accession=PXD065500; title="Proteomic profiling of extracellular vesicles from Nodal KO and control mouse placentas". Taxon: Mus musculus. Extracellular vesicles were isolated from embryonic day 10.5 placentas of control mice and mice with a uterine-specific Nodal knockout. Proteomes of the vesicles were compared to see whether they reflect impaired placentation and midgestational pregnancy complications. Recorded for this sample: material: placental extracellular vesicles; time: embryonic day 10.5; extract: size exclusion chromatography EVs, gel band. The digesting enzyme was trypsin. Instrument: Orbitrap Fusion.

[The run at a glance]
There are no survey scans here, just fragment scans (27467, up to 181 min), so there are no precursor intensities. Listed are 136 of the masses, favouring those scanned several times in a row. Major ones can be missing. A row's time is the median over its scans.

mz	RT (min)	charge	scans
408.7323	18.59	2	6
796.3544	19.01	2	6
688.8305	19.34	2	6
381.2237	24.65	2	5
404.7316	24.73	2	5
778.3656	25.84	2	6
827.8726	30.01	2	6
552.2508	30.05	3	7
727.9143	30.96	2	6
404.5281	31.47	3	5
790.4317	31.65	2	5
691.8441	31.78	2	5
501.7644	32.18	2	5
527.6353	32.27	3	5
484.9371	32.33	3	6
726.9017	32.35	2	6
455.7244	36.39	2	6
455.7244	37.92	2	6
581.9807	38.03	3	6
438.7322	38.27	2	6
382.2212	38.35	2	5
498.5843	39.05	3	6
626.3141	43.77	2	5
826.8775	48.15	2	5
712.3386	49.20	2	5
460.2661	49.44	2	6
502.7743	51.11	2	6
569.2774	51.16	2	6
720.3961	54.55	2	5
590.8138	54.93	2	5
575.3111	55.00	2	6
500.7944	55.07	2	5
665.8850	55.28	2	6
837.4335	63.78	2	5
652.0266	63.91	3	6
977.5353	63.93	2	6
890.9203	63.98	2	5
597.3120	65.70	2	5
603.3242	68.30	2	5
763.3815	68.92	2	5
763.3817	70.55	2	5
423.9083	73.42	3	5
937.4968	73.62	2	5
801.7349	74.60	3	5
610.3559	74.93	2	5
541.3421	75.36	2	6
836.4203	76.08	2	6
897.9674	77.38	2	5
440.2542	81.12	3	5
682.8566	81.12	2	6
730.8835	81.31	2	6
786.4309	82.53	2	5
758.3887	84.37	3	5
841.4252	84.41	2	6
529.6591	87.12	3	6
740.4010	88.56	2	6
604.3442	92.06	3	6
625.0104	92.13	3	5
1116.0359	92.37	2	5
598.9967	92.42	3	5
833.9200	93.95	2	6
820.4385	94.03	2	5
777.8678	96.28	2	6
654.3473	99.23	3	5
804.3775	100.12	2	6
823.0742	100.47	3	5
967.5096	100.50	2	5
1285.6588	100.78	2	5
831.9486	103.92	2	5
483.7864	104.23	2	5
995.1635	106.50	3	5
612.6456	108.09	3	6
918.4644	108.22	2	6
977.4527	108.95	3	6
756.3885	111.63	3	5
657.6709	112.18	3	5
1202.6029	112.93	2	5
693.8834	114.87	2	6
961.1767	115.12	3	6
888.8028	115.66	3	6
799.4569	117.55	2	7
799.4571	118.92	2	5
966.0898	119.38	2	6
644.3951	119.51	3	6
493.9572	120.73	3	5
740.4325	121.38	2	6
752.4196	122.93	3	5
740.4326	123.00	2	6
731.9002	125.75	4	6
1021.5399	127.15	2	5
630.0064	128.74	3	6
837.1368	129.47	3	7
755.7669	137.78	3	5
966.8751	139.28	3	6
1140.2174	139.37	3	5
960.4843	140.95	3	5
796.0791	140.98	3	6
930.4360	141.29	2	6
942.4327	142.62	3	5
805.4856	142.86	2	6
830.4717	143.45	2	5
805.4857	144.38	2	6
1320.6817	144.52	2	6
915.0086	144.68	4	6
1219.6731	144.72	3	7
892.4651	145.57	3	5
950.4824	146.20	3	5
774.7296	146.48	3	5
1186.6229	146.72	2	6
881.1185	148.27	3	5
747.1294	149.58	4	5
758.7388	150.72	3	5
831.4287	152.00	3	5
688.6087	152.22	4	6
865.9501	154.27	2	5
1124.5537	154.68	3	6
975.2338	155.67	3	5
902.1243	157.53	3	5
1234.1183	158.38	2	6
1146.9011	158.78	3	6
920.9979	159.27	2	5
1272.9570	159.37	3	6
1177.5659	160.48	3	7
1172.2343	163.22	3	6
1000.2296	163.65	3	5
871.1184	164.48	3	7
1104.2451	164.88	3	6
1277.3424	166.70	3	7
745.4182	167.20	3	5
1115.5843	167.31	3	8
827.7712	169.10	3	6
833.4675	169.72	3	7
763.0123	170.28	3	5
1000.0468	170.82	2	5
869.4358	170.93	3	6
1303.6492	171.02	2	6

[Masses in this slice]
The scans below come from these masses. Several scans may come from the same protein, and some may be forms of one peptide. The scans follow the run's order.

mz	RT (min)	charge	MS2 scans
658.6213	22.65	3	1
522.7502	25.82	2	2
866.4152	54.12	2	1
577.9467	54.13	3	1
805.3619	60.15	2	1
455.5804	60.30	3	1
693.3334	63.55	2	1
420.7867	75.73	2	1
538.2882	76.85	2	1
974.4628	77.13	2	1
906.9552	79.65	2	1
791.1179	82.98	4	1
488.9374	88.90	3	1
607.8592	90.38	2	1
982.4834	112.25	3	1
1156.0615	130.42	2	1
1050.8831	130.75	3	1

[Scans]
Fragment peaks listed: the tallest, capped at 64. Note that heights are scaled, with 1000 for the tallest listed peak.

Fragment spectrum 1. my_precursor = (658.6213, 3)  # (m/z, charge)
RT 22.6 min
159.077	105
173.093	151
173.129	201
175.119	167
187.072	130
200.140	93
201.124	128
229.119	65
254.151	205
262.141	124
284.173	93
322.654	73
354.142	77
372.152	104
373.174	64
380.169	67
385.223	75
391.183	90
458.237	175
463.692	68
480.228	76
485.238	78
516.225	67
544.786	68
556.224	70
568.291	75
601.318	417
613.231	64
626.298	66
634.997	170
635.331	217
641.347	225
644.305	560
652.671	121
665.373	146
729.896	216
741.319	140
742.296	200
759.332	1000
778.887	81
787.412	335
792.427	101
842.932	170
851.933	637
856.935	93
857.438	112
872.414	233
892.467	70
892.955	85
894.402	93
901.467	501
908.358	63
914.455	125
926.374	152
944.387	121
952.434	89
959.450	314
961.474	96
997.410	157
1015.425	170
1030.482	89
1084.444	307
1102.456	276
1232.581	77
Ranked matches:
* ADGTC[+58.0055]HVTTASLDGESSHK, probability 90%
From: Phospholipid-transporting ATPase IH (Atp11a, P98197)
Annotation: 159.077: a2, 173.093: int TA, 173.129: int VT-28, 187.072: b2, 201.124: int VT, 229.119: int LD, 284.173: y2, 322.654: y6^2, 373.174: int SLDG, 380.169: y7^2, 458.237: y4, 463.692: b9-18^2, 480.228: y9^2, 626.298: y6-18, 644.305: y6, 741.319: y7-18, 742.296: b7, 759.332: y7, 872.414: y8, 894.402: y17^2, 926.374: b9-18, 944.387: b9, 959.450: y9, 997.410: b10-18, 1015.425: b10, 1030.482: y10, 1084.444: b11-18, 1102.456: b11, 1232.581: y12

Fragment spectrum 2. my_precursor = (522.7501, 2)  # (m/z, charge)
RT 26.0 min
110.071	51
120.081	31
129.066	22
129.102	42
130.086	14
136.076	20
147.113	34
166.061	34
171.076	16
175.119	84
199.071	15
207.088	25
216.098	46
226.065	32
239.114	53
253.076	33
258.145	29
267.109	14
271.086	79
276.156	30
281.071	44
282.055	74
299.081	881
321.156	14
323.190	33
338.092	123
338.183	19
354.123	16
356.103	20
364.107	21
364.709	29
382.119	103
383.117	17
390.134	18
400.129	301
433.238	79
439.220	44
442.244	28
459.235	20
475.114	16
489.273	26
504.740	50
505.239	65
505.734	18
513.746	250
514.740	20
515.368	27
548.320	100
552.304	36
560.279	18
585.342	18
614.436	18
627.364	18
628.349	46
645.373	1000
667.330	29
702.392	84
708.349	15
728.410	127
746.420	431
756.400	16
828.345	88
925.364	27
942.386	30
Ranked matches:
* C[+58.0055]HTPPLYR, probability 90%
From: Large ribosomal subunit protein eL20 (Rpl18a, P62717)
Annotation: 110.071: imm. H, 136.076: imm. Y, 175.119: y1, 239.114: int HT, 271.086: a2, 281.071: b2-18, 299.081: b2, 321.156: y2-17, 323.190: y5^2, 338.183: y2, 364.709: y6-18^2, 382.119: b3-18, 383.117: b3-18 iso1, 400.129: b3, 433.238: y7-18^2, 442.244: y7^2, 513.746: p-18^2, 548.320: y4, 628.349: y5-17, 645.373: y5, 728.410: y6-18, 746.420: y6

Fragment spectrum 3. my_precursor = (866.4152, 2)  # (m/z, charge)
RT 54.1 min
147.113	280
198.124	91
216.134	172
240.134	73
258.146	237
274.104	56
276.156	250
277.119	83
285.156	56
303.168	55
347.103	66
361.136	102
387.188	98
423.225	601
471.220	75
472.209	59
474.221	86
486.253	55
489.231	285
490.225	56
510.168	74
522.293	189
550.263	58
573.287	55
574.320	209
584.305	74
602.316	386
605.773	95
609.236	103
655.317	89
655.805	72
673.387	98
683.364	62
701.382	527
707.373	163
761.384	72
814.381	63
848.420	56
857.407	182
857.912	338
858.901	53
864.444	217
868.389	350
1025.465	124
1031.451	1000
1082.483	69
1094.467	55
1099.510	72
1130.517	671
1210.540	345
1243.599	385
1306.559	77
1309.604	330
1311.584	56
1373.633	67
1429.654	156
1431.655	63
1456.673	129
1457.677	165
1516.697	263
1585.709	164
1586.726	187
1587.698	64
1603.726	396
Ranked matches:
* KSSGEIVYC[+58.0055]GQVFEK, probability 90%
From: Large ribosomal subunit protein eL20 (Rpl18a, P62717)
Annotation: 147.113: y1, 198.124: b2-18, 216.134: b2, 258.146: y2-18, 274.104: int SGE, 276.156: y2, 277.119: int FE, 285.156: b3-18, 303.168: b3, 347.103: int C[+58.0055]GQ, 361.136: int SSGE, 387.188: int SGEI, 423.225: y3, 471.220: b5-18, 472.209: b5-17, 489.231: b5, 510.168: int YC[+58.0055]GQ, 522.293: y4, 574.320: a6, 584.305: b6-18, 602.316: b6, 605.773: b11^2, 655.317: b12^2, 673.387: a7, 683.364: b7-18, 701.382: b7, 707.373: y6, 857.407: p-18^2, 857.912: p-17^2, 864.444: b8, 868.389: y7, 1025.465: b9, 1031.451: y8, 1082.483: b10, 1130.517: y9, 1210.540: b11, 1243.599: y10, 1309.604: b12, 1429.654: y12, 1456.673: b13, 1457.677: b13 iso1, 1516.697: y13, 1585.709: b14, 1586.726: y14-17, 1603.726: y14

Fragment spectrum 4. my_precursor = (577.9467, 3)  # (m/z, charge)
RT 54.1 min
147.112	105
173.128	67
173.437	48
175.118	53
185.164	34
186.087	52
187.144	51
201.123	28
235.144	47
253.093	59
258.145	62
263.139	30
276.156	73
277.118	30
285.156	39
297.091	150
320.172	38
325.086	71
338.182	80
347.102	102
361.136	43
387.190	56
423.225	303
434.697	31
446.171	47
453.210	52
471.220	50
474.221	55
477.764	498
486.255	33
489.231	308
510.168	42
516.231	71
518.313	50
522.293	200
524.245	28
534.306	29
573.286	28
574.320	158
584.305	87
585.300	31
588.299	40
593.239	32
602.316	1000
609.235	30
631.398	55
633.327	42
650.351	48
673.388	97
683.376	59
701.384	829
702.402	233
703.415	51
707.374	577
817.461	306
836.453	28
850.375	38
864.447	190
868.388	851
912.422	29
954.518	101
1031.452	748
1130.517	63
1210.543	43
The same neutral mass as scan 3, in a different charge state and at about the same time. The peaks in common include that scan's y1, y2, y3, y4, y6, y7, y8 and y9.
Ranked matches:
* KSSGEIVYC[+58.0055]GQVFEK, probability 90%
From: Large ribosomal subunit protein eL20 (Rpl18a, P62717)
Annotation: 147.112: y1, 186.087: int GQ, 235.144: int VY-28, 258.145: y2-18, 263.139: int VY, 276.156: y2, 277.118: int FE, 285.156: b3-18, 297.091: int YC[+58.0055]-28, 325.086: int YC[+58.0055], 347.102: int C[+58.0055]GQ, 361.136: int SSGE, 387.190: int SGEI, 423.225: y3, 434.697: y7^2, 446.171: int C[+58.0055]GQV, 471.220: b5-18, 489.231: b5, 510.168: int YC[+58.0055]GQ, 516.231: y8^2, 522.293: y4, 574.320: a6, 584.305: b6-18, 585.300: b6-18 iso1, 602.316: b6, 633.327: y5-17, 650.351: y5, 673.388: a7, 683.376: b7-18, 701.384: b7, 707.374: y6, 836.453: a8, 850.375: y7-18, 864.447: b8, 868.388: y7, 1031.452: y8, 1130.517: y9, 1210.543: b11

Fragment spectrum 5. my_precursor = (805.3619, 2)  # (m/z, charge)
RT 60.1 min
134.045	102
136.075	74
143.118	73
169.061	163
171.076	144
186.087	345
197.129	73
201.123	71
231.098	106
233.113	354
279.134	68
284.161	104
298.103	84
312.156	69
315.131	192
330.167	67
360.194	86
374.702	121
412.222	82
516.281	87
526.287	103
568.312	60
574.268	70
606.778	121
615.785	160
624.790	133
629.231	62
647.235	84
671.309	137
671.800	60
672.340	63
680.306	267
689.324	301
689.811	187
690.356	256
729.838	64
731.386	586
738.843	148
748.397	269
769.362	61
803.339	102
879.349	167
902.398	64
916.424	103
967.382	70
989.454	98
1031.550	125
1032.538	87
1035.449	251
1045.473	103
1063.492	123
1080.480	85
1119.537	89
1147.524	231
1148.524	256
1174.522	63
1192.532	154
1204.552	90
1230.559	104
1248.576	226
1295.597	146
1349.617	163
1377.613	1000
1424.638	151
Ranked matches:
* GQEFLRPC[+58.0055]GTTEVD, probability 90%
From: Prolyl 4-hydroxylase subunit alpha-2 (P4ha2, Q60716)
Annotation: 134.045: y1, 169.061: b2-17, 186.087: b2, 231.098: int TE, 233.113: y2, 298.103: b3-17, 312.156: int TEV-18, 315.131: b3, 330.167: int TEV, 574.268: b10^2, 615.785: b11-18^2, 624.790: b11^2, 647.235: int PC[+58.0055]GTTE, 680.306: b12-18^2, 689.324: b12^2, 729.838: b13-18^2, 731.386: b6, 738.843: b13^2, 879.349: y8, 989.454: b8, 1035.449: y9, 1119.537: a10, 1147.524: b10, 1148.524: y10, 1230.559: b11-18, 1248.576: b11, 1295.597: y11, 1349.617: a12, 1377.613: b12, 1424.638: y12

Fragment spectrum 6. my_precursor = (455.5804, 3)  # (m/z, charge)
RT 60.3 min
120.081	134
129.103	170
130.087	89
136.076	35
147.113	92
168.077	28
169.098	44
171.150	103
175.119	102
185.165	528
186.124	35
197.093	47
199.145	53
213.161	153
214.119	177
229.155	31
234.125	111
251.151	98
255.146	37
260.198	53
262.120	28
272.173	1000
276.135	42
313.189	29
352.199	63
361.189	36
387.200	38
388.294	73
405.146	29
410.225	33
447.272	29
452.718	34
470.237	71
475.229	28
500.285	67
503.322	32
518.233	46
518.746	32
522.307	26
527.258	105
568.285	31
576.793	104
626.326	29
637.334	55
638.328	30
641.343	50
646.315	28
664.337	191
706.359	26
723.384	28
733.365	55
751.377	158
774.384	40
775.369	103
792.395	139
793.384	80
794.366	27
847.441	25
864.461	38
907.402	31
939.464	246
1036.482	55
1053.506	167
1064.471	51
Ranked matches:
* LVVNFQC[+58.0055]DKLK, probability 90%
From: Protein-glutamine gamma-glutamyltransferase 2 (Tgm2, P21981)
Annotation: 120.081: imm. F, 129.103: y1-18, 130.087: y1-17, 147.113: y1, 171.150: int VV-28, 185.165: a2, 186.124: int VN-28, 199.145: int VV, 213.161: b2, 214.119: int VN, 234.125: int NF-28, 260.198: y2, 262.120: int NF, 276.135: int FQ, 313.189: int VVN, 361.189: int VNF, 388.294: y3, 405.146: int C[+58.0055]DK, 470.237: y7^2, 503.322: y4, 518.233: int C[+58.0055]DKL, 518.746: y8-17^2, 527.258: y8^2, 568.285: y9-17^2, 576.793: y9^2, 626.326: y10^2, 664.337: y5, 774.384: y6-18, 775.369: y6-17, 792.395: y6, 939.464: y7, 1036.482: y8-17, 1053.506: y8
Further peaks fit a co-eluting peptide: LHTLGDNLLDPR (3+), giving 175.119: y1, 251.151: b2, 272.173: y2, 352.199: b3, 387.200: y3, 500.285: y4, 522.307: b5, 637.334: b6, 751.377: b7, 864.461: b8

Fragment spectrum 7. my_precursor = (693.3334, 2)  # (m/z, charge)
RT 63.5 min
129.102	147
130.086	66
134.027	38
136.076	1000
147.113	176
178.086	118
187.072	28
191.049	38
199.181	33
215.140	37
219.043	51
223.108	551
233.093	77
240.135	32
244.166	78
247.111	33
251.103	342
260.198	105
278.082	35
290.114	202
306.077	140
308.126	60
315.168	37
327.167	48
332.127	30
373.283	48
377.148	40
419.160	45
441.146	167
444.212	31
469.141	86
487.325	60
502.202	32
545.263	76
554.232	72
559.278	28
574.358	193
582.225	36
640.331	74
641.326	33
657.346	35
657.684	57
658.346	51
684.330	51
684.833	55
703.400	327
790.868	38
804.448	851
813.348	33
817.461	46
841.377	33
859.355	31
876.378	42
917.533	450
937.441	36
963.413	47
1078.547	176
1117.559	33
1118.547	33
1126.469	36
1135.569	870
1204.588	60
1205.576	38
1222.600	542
Ranked matches:
* YSGC[+58.0055]LTESNLIK, probability 90%
From: Protein-glutamine gamma-glutamyltransferase 2 (Tgm2, P21981)
Annotation: 129.102: y1-18, 130.086: y1-17, 136.076: imm. Y, 147.113: y1, 191.049: int GC[+58.0055]-28, 215.140: int LT, 219.043: int GC[+58.0055], 223.108: a2, 233.093: b2-18, 251.103: b2, 260.198: y2, 290.114: b3-18, 306.077: int SGC[+58.0055], 308.126: b3, 315.168: int SNL, 332.127: int GC[+58.0055]L, 373.283: y3, 419.160: int SGC[+58.0055]L, 441.146: a4, 444.212: int ESNL, 469.141: b4, 487.325: y4, 554.232: a5, 559.278: y10-18^2, 574.358: y5, 582.225: b5, 684.330: p-18^2, 684.833: p-18^2 iso1, 703.400: y6, 804.448: y7, 917.533: y8, 1078.547: y9, 1117.559: y10-18, 1118.547: y10-17, 1126.469: b10, 1135.569: y10, 1204.588: y11-18, 1205.576: y11-17, 1222.600: y11

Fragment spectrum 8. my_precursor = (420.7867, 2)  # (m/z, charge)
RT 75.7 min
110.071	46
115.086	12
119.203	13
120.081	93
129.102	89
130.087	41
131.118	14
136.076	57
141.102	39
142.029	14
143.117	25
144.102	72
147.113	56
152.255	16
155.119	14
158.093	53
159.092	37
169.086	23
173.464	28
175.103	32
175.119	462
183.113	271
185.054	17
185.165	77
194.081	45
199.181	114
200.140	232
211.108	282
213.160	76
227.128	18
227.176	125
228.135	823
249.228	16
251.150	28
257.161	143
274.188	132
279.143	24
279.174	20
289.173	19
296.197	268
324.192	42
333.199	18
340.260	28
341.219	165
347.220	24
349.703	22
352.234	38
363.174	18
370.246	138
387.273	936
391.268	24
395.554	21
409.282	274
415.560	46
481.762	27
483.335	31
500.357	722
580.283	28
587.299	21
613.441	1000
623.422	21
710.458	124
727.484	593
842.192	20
Ranked matches:
* LNLILVR, probability 99%
From: Protein ABHD13 (Abhd13, Q80UX8)
Annotation: 158.093: y1-17, 175.119: y1, 185.165: int LV-28, 199.181: int LI-28, 200.140: a2, 211.108: b2-17, 213.160: int LV, 227.176: int LI, 228.135: b2, 257.161: y2-17, 274.188: y2, 324.192: b3-17, 340.260: int LIL, 341.219: b3, 370.246: y3-17, 387.273: y3, 483.335: y4-17, 500.357: y4, 613.441: y5, 710.458: y6-17, 727.484: y6

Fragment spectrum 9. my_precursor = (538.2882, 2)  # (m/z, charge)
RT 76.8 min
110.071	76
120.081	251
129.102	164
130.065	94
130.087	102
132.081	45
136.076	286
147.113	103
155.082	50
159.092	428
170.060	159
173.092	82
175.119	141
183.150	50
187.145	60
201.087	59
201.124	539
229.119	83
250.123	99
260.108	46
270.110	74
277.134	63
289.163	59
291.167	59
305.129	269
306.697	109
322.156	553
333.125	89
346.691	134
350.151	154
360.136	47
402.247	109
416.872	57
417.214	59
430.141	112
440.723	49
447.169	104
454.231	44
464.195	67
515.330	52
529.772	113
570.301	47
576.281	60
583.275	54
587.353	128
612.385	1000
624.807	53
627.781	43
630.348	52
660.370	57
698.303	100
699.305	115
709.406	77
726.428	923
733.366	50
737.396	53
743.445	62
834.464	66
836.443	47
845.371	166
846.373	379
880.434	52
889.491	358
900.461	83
Ranked matches:
* WYNPILNR, probability 99%
From: N-acetyllactosaminide beta-1,3-N-acetylglucosaminyltransferase 2 (B3GNT2, Q9Z222)
Annotation: 136.076: imm. Y, 159.092: imm. W, 175.119: y1, 289.163: y2, 306.697: y5^2, 322.156: a2, 350.151: b2, 402.247: y3, 447.169: b3-17, 464.195: b3, 515.330: y4, 529.772: p-17^2, 612.385: y5, 709.406: y6-17, 726.428: y6, 889.491: y7

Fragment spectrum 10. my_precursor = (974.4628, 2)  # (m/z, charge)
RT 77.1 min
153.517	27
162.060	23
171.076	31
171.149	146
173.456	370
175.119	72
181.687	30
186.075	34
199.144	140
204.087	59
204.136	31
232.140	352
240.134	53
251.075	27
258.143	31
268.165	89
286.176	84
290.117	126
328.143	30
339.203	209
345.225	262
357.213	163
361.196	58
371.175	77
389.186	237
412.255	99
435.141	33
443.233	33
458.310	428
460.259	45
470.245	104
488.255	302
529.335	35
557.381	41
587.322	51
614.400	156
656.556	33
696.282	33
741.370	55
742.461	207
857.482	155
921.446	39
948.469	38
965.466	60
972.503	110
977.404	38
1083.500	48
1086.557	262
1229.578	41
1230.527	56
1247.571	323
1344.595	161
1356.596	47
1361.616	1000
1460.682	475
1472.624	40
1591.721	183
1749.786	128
Ranked matches:
* VVSAMVNC[+58.0055]NDDQGVLLGR, probability 90%
From: Protein-glutamine gamma-glutamyltransferase 2 (Tgm2, P21981)
Annotation: 171.149: a2, 175.119: y1, 199.144: b2, 232.140: y2, 240.134: int VSA-18, 258.143: int VSA, 268.165: b3-18, 286.176: b3, 290.117: int SAM, 339.203: b4-18, 345.225: y3, 357.213: b4, 389.186: int VSAM, 458.310: y4, 460.259: a5, 470.245: b5-18, 488.255: b5, 557.381: y5, 587.322: b6, 614.400: y6, 742.461: y7, 857.482: y8, 965.466: p-18^2, 972.503: y9, 1086.557: y10, 1230.527: y11-17, 1247.571: y11, 1344.595: y12-17, 1361.616: y12, 1460.682: y13, 1472.624: b14-18, 1591.721: y14, 1749.786: y16

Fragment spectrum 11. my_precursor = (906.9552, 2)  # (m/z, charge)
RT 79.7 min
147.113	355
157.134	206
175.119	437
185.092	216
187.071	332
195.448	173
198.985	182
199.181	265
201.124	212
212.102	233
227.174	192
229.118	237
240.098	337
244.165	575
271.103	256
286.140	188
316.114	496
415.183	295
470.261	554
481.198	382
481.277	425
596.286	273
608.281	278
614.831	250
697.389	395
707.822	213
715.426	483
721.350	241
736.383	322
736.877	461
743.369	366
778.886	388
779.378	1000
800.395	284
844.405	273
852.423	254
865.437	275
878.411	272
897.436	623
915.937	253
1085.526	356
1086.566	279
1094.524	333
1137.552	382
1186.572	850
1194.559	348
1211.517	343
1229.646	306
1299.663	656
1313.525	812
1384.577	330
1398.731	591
Ranked matches:
* GEEVVLTC[+58.0055]QVGGLPEPK, probability 90%
From: Obscurin-like protein 1 (Obsl1, D3YYU8)
Annotation: 147.113: y1, 187.071: b2, 244.165: y2, 316.114: b3, 415.183: b4, 470.261: y4, 697.389: y7, 1085.526: y10, 1186.572: y11, 1299.663: y12, 1398.731: y13

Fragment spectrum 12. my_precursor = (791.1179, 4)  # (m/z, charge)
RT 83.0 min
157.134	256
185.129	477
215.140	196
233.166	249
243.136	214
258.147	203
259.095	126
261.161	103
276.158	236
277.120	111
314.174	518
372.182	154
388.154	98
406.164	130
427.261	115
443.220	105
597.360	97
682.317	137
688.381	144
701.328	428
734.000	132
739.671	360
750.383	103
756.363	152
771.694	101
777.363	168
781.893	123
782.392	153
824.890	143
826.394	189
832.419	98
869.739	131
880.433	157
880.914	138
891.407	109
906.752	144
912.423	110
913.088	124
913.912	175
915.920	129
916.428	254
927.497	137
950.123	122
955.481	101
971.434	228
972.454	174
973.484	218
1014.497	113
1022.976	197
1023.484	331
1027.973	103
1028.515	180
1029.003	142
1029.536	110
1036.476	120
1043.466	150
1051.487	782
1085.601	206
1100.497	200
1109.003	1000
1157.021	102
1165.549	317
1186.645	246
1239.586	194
Ranked matches: unidentified

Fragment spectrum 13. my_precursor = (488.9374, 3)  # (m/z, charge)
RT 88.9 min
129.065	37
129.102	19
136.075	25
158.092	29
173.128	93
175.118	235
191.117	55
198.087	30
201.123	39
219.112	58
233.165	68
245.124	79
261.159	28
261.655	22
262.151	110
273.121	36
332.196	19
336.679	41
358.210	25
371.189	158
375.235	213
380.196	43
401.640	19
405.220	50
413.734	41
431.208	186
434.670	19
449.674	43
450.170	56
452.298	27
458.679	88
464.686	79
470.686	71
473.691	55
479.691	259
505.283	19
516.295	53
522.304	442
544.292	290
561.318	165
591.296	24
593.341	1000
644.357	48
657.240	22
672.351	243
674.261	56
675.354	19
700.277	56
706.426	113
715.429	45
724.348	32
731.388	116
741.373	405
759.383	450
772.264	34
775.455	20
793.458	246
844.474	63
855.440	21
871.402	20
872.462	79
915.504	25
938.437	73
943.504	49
Ranked matches:
* RLC[+58.0055]LQSIAFISR, probability 90%
From: Transmembrane protein 33 (Tmem33, Q9CR67)
Annotation: 158.092: y1-17, 173.128: int SI-28, 175.118: y1, 191.117: int AF-28, 201.123: int SI, 219.112: int AF, 233.165: int FI-28, 245.124: y2-17, 261.159: int FI, 261.655: y4^2, 262.151: y2, 332.196: int IAF, 336.679: b5^2, 358.210: y3-17, 371.189: b6-18^2, 375.235: y3, 380.196: b6^2, 431.208: b3, 505.283: y4-17, 516.295: a4, 522.304: y4, 544.292: b4, 593.341: y5, 644.357: a5, 672.351: b5, 706.426: y6, 731.388: a6, 741.373: b6-18, 759.383: b6, 793.458: y7, 844.474: a7, 855.440: b7-17, 872.462: b7, 915.504: a8, 943.504: b8

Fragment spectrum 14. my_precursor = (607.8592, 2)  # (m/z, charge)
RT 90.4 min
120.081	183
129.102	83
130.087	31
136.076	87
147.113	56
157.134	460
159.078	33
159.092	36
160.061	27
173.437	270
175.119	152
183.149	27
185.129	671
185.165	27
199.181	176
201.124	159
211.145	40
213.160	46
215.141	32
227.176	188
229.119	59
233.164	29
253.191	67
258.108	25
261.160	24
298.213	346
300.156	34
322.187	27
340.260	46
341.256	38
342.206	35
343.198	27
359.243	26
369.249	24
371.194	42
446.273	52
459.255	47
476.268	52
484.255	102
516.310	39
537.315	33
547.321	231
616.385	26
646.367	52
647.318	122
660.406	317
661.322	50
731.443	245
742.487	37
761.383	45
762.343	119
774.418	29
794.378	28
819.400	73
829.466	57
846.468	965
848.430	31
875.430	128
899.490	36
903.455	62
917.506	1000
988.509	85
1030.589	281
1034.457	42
Ranked matches: no peptide assigned

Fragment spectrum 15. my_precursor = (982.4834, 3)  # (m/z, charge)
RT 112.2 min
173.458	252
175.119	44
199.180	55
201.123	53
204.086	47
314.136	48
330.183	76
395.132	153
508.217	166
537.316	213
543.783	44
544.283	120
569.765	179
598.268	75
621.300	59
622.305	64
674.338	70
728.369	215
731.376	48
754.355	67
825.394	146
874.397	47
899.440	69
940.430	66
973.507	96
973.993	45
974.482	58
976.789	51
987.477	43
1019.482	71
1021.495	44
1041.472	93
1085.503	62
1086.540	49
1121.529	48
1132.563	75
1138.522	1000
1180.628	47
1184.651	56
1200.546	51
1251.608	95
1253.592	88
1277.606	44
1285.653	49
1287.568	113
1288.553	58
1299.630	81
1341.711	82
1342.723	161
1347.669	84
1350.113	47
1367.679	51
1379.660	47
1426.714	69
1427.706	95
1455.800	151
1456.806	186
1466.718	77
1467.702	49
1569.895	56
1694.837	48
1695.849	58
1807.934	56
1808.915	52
Ranked matches:
* LSFPEDGAEHGLLLSGALPTDAGVYVC[+58.0055]R, probability 90%
From: Obscurin-like protein 1 (Obsl1, D3YYU8)
Annotation: 175.119: y1, 201.123: b2, 314.136: int PTD, 330.183: b3-18, 569.765: y10^2, 598.268: y4, 731.376: b14-18^2, 754.355: y6, 825.394: y7, 940.430: y8, 1041.472: y9, 1138.522: y10, 1251.608: y11, 1253.592: b12, 1299.630: y25^2, 1379.660: y13, 1466.718: y14, 1467.702: y14 iso1, 1694.837: b17, 1695.849: b17 iso1, 1807.934: b18, 1808.915: b18 iso1

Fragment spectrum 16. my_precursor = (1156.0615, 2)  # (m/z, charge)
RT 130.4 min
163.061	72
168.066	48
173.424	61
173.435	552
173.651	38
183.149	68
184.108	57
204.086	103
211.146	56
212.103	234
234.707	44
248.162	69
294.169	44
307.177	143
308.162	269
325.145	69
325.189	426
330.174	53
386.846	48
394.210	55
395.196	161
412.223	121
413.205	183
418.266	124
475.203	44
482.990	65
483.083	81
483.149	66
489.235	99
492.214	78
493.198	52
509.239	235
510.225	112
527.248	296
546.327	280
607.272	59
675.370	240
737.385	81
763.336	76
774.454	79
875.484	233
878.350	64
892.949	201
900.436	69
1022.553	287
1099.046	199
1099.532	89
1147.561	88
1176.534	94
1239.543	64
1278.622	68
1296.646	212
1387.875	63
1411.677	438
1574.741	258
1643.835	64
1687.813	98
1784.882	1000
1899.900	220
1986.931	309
Ranked matches:
* NPLSDPLYDC[+58.0055]IFTVEGAGLTK, probability 90%
From: Protein-glutamine gamma-glutamyltransferase 2 (Tgm2, P21981)
Annotation: 183.149: int PL-28, 184.108: a2, 211.146: int PL, 212.103: b2, 248.162: y2, 307.177: b3-18, 308.162: b3-17, 325.189: b3, 394.210: b4-18, 395.196: b4-17, 412.223: b4, 413.205: int PLSD, 418.266: y4, 489.235: int DPLY, 509.239: b5-18, 510.225: b5-17, 527.248: b5, 546.327: y6, 607.272: b6-17, 675.370: y7, 737.385: b7, 763.336: int PLYDC[+58.0055]I, 875.484: y9, 892.949: y16^2, 900.436: b8, 1022.553: y10, 1099.046: y20^2, 1099.532: y20^2 iso1, 1147.561: p-17^2, 1278.622: y12-18, 1296.646: y12, 1411.677: y13, 1574.741: y14, 1687.813: y15, 1784.882: y16, 1899.900: y17, 1986.931: y18

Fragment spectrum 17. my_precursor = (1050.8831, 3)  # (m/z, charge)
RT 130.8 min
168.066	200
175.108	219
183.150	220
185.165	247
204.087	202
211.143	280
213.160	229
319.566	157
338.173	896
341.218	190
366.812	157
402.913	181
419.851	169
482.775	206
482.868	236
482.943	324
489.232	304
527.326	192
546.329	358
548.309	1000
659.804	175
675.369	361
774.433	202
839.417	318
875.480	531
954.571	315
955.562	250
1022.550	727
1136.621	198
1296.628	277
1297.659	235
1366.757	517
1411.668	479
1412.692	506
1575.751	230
Compared with scan 16, the neutral mass is about 839.52 Da heavier. The peaks in common include scan 16's y6, y7, y9, y10, y12 and y13. Shifted by that mass: scan 16's b5 to 1366.757 (b13 here).
Ranked matches:
* LVAEVSLKNPLSDPLYDC[+58.0055]IFTVEGAGLTK, probability 90%
From: Protein-glutamine gamma-glutamyltransferase 2 (Tgm2, P21981)
Annotation: 185.165: a2, 213.160: b2, 489.232: int DPLY, 546.329: y6, 675.369: y7, 774.433: y8, 875.480: y9, 954.571: b9, 955.562: b9 iso1, 1022.550: y10, 1296.628: y12, 1366.757: b13, 1411.668: y13, 1412.692: y13 iso1

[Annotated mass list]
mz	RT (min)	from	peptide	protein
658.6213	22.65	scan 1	ADGTC[+58.0055]HVTTASLDGESSHK	Atp11a
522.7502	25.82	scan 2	C[+58.0055]HTPPLYR	Rpl18a
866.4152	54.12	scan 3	KSSGEIVYC[+58.0055]GQVFEK	Rpl18a
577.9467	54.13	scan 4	KSSGEIVYC[+58.0055]GQVFEK	Rpl18a
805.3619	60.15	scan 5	GQEFLRPC[+58.0055]GTTEVD	P4ha2
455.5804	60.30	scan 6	LVVNFQC[+58.0055]DKLK	Tgm2
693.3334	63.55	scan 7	YSGC[+58.0055]LTESNLIK	Tgm2
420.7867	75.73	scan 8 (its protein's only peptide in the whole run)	LNLILVR	Abhd13 (rests on one peptide)
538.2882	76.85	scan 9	WYNPILNR	B3GNT2
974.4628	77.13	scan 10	VVSAMVNC[+58.0055]NDDQGVLLGR	Tgm2
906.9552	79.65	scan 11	GEEVVLTC[+58.0055]QVGGLPEPK	Obsl1
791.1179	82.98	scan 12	no label	-
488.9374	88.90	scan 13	RLC[+58.0055]LQSIAFISR	Tmem33
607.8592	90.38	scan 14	no label	-
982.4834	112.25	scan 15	LSFPEDGAEHGLLLSGALPTDAGVYVC[+58.0055]R	Obsl1
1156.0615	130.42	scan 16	NPLSDPLYDC[+58.0055]IFTVEGAGLTK	Tgm2
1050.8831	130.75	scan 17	LVAEVSLKNPLSDPLYDC[+58.0055]IFTVEGAGLTK	Tgm2

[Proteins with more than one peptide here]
- Scans 2, 3 and 4: 2 peptides of Large ribosomal subunit protein eL20 (Rpl18a, P62717). These scans cover residues 22-29 and 56-70 of its 176 residues.
- Scans 6, 7, 10, 16 and 17: 5 peptides of Protein-glutamine gamma-glutamyltransferase 2 (Tgm2, P21981). These scans cover residues 223-240, 550-561, 602-630 and 663-673 of its 686 residues.
- Scans 11 and 15: 2 peptides of Obscurin-like protein 1 (Obsl1, D3YYU8). These scans cover residues 58-85 and 142-158 of its 1804 residues.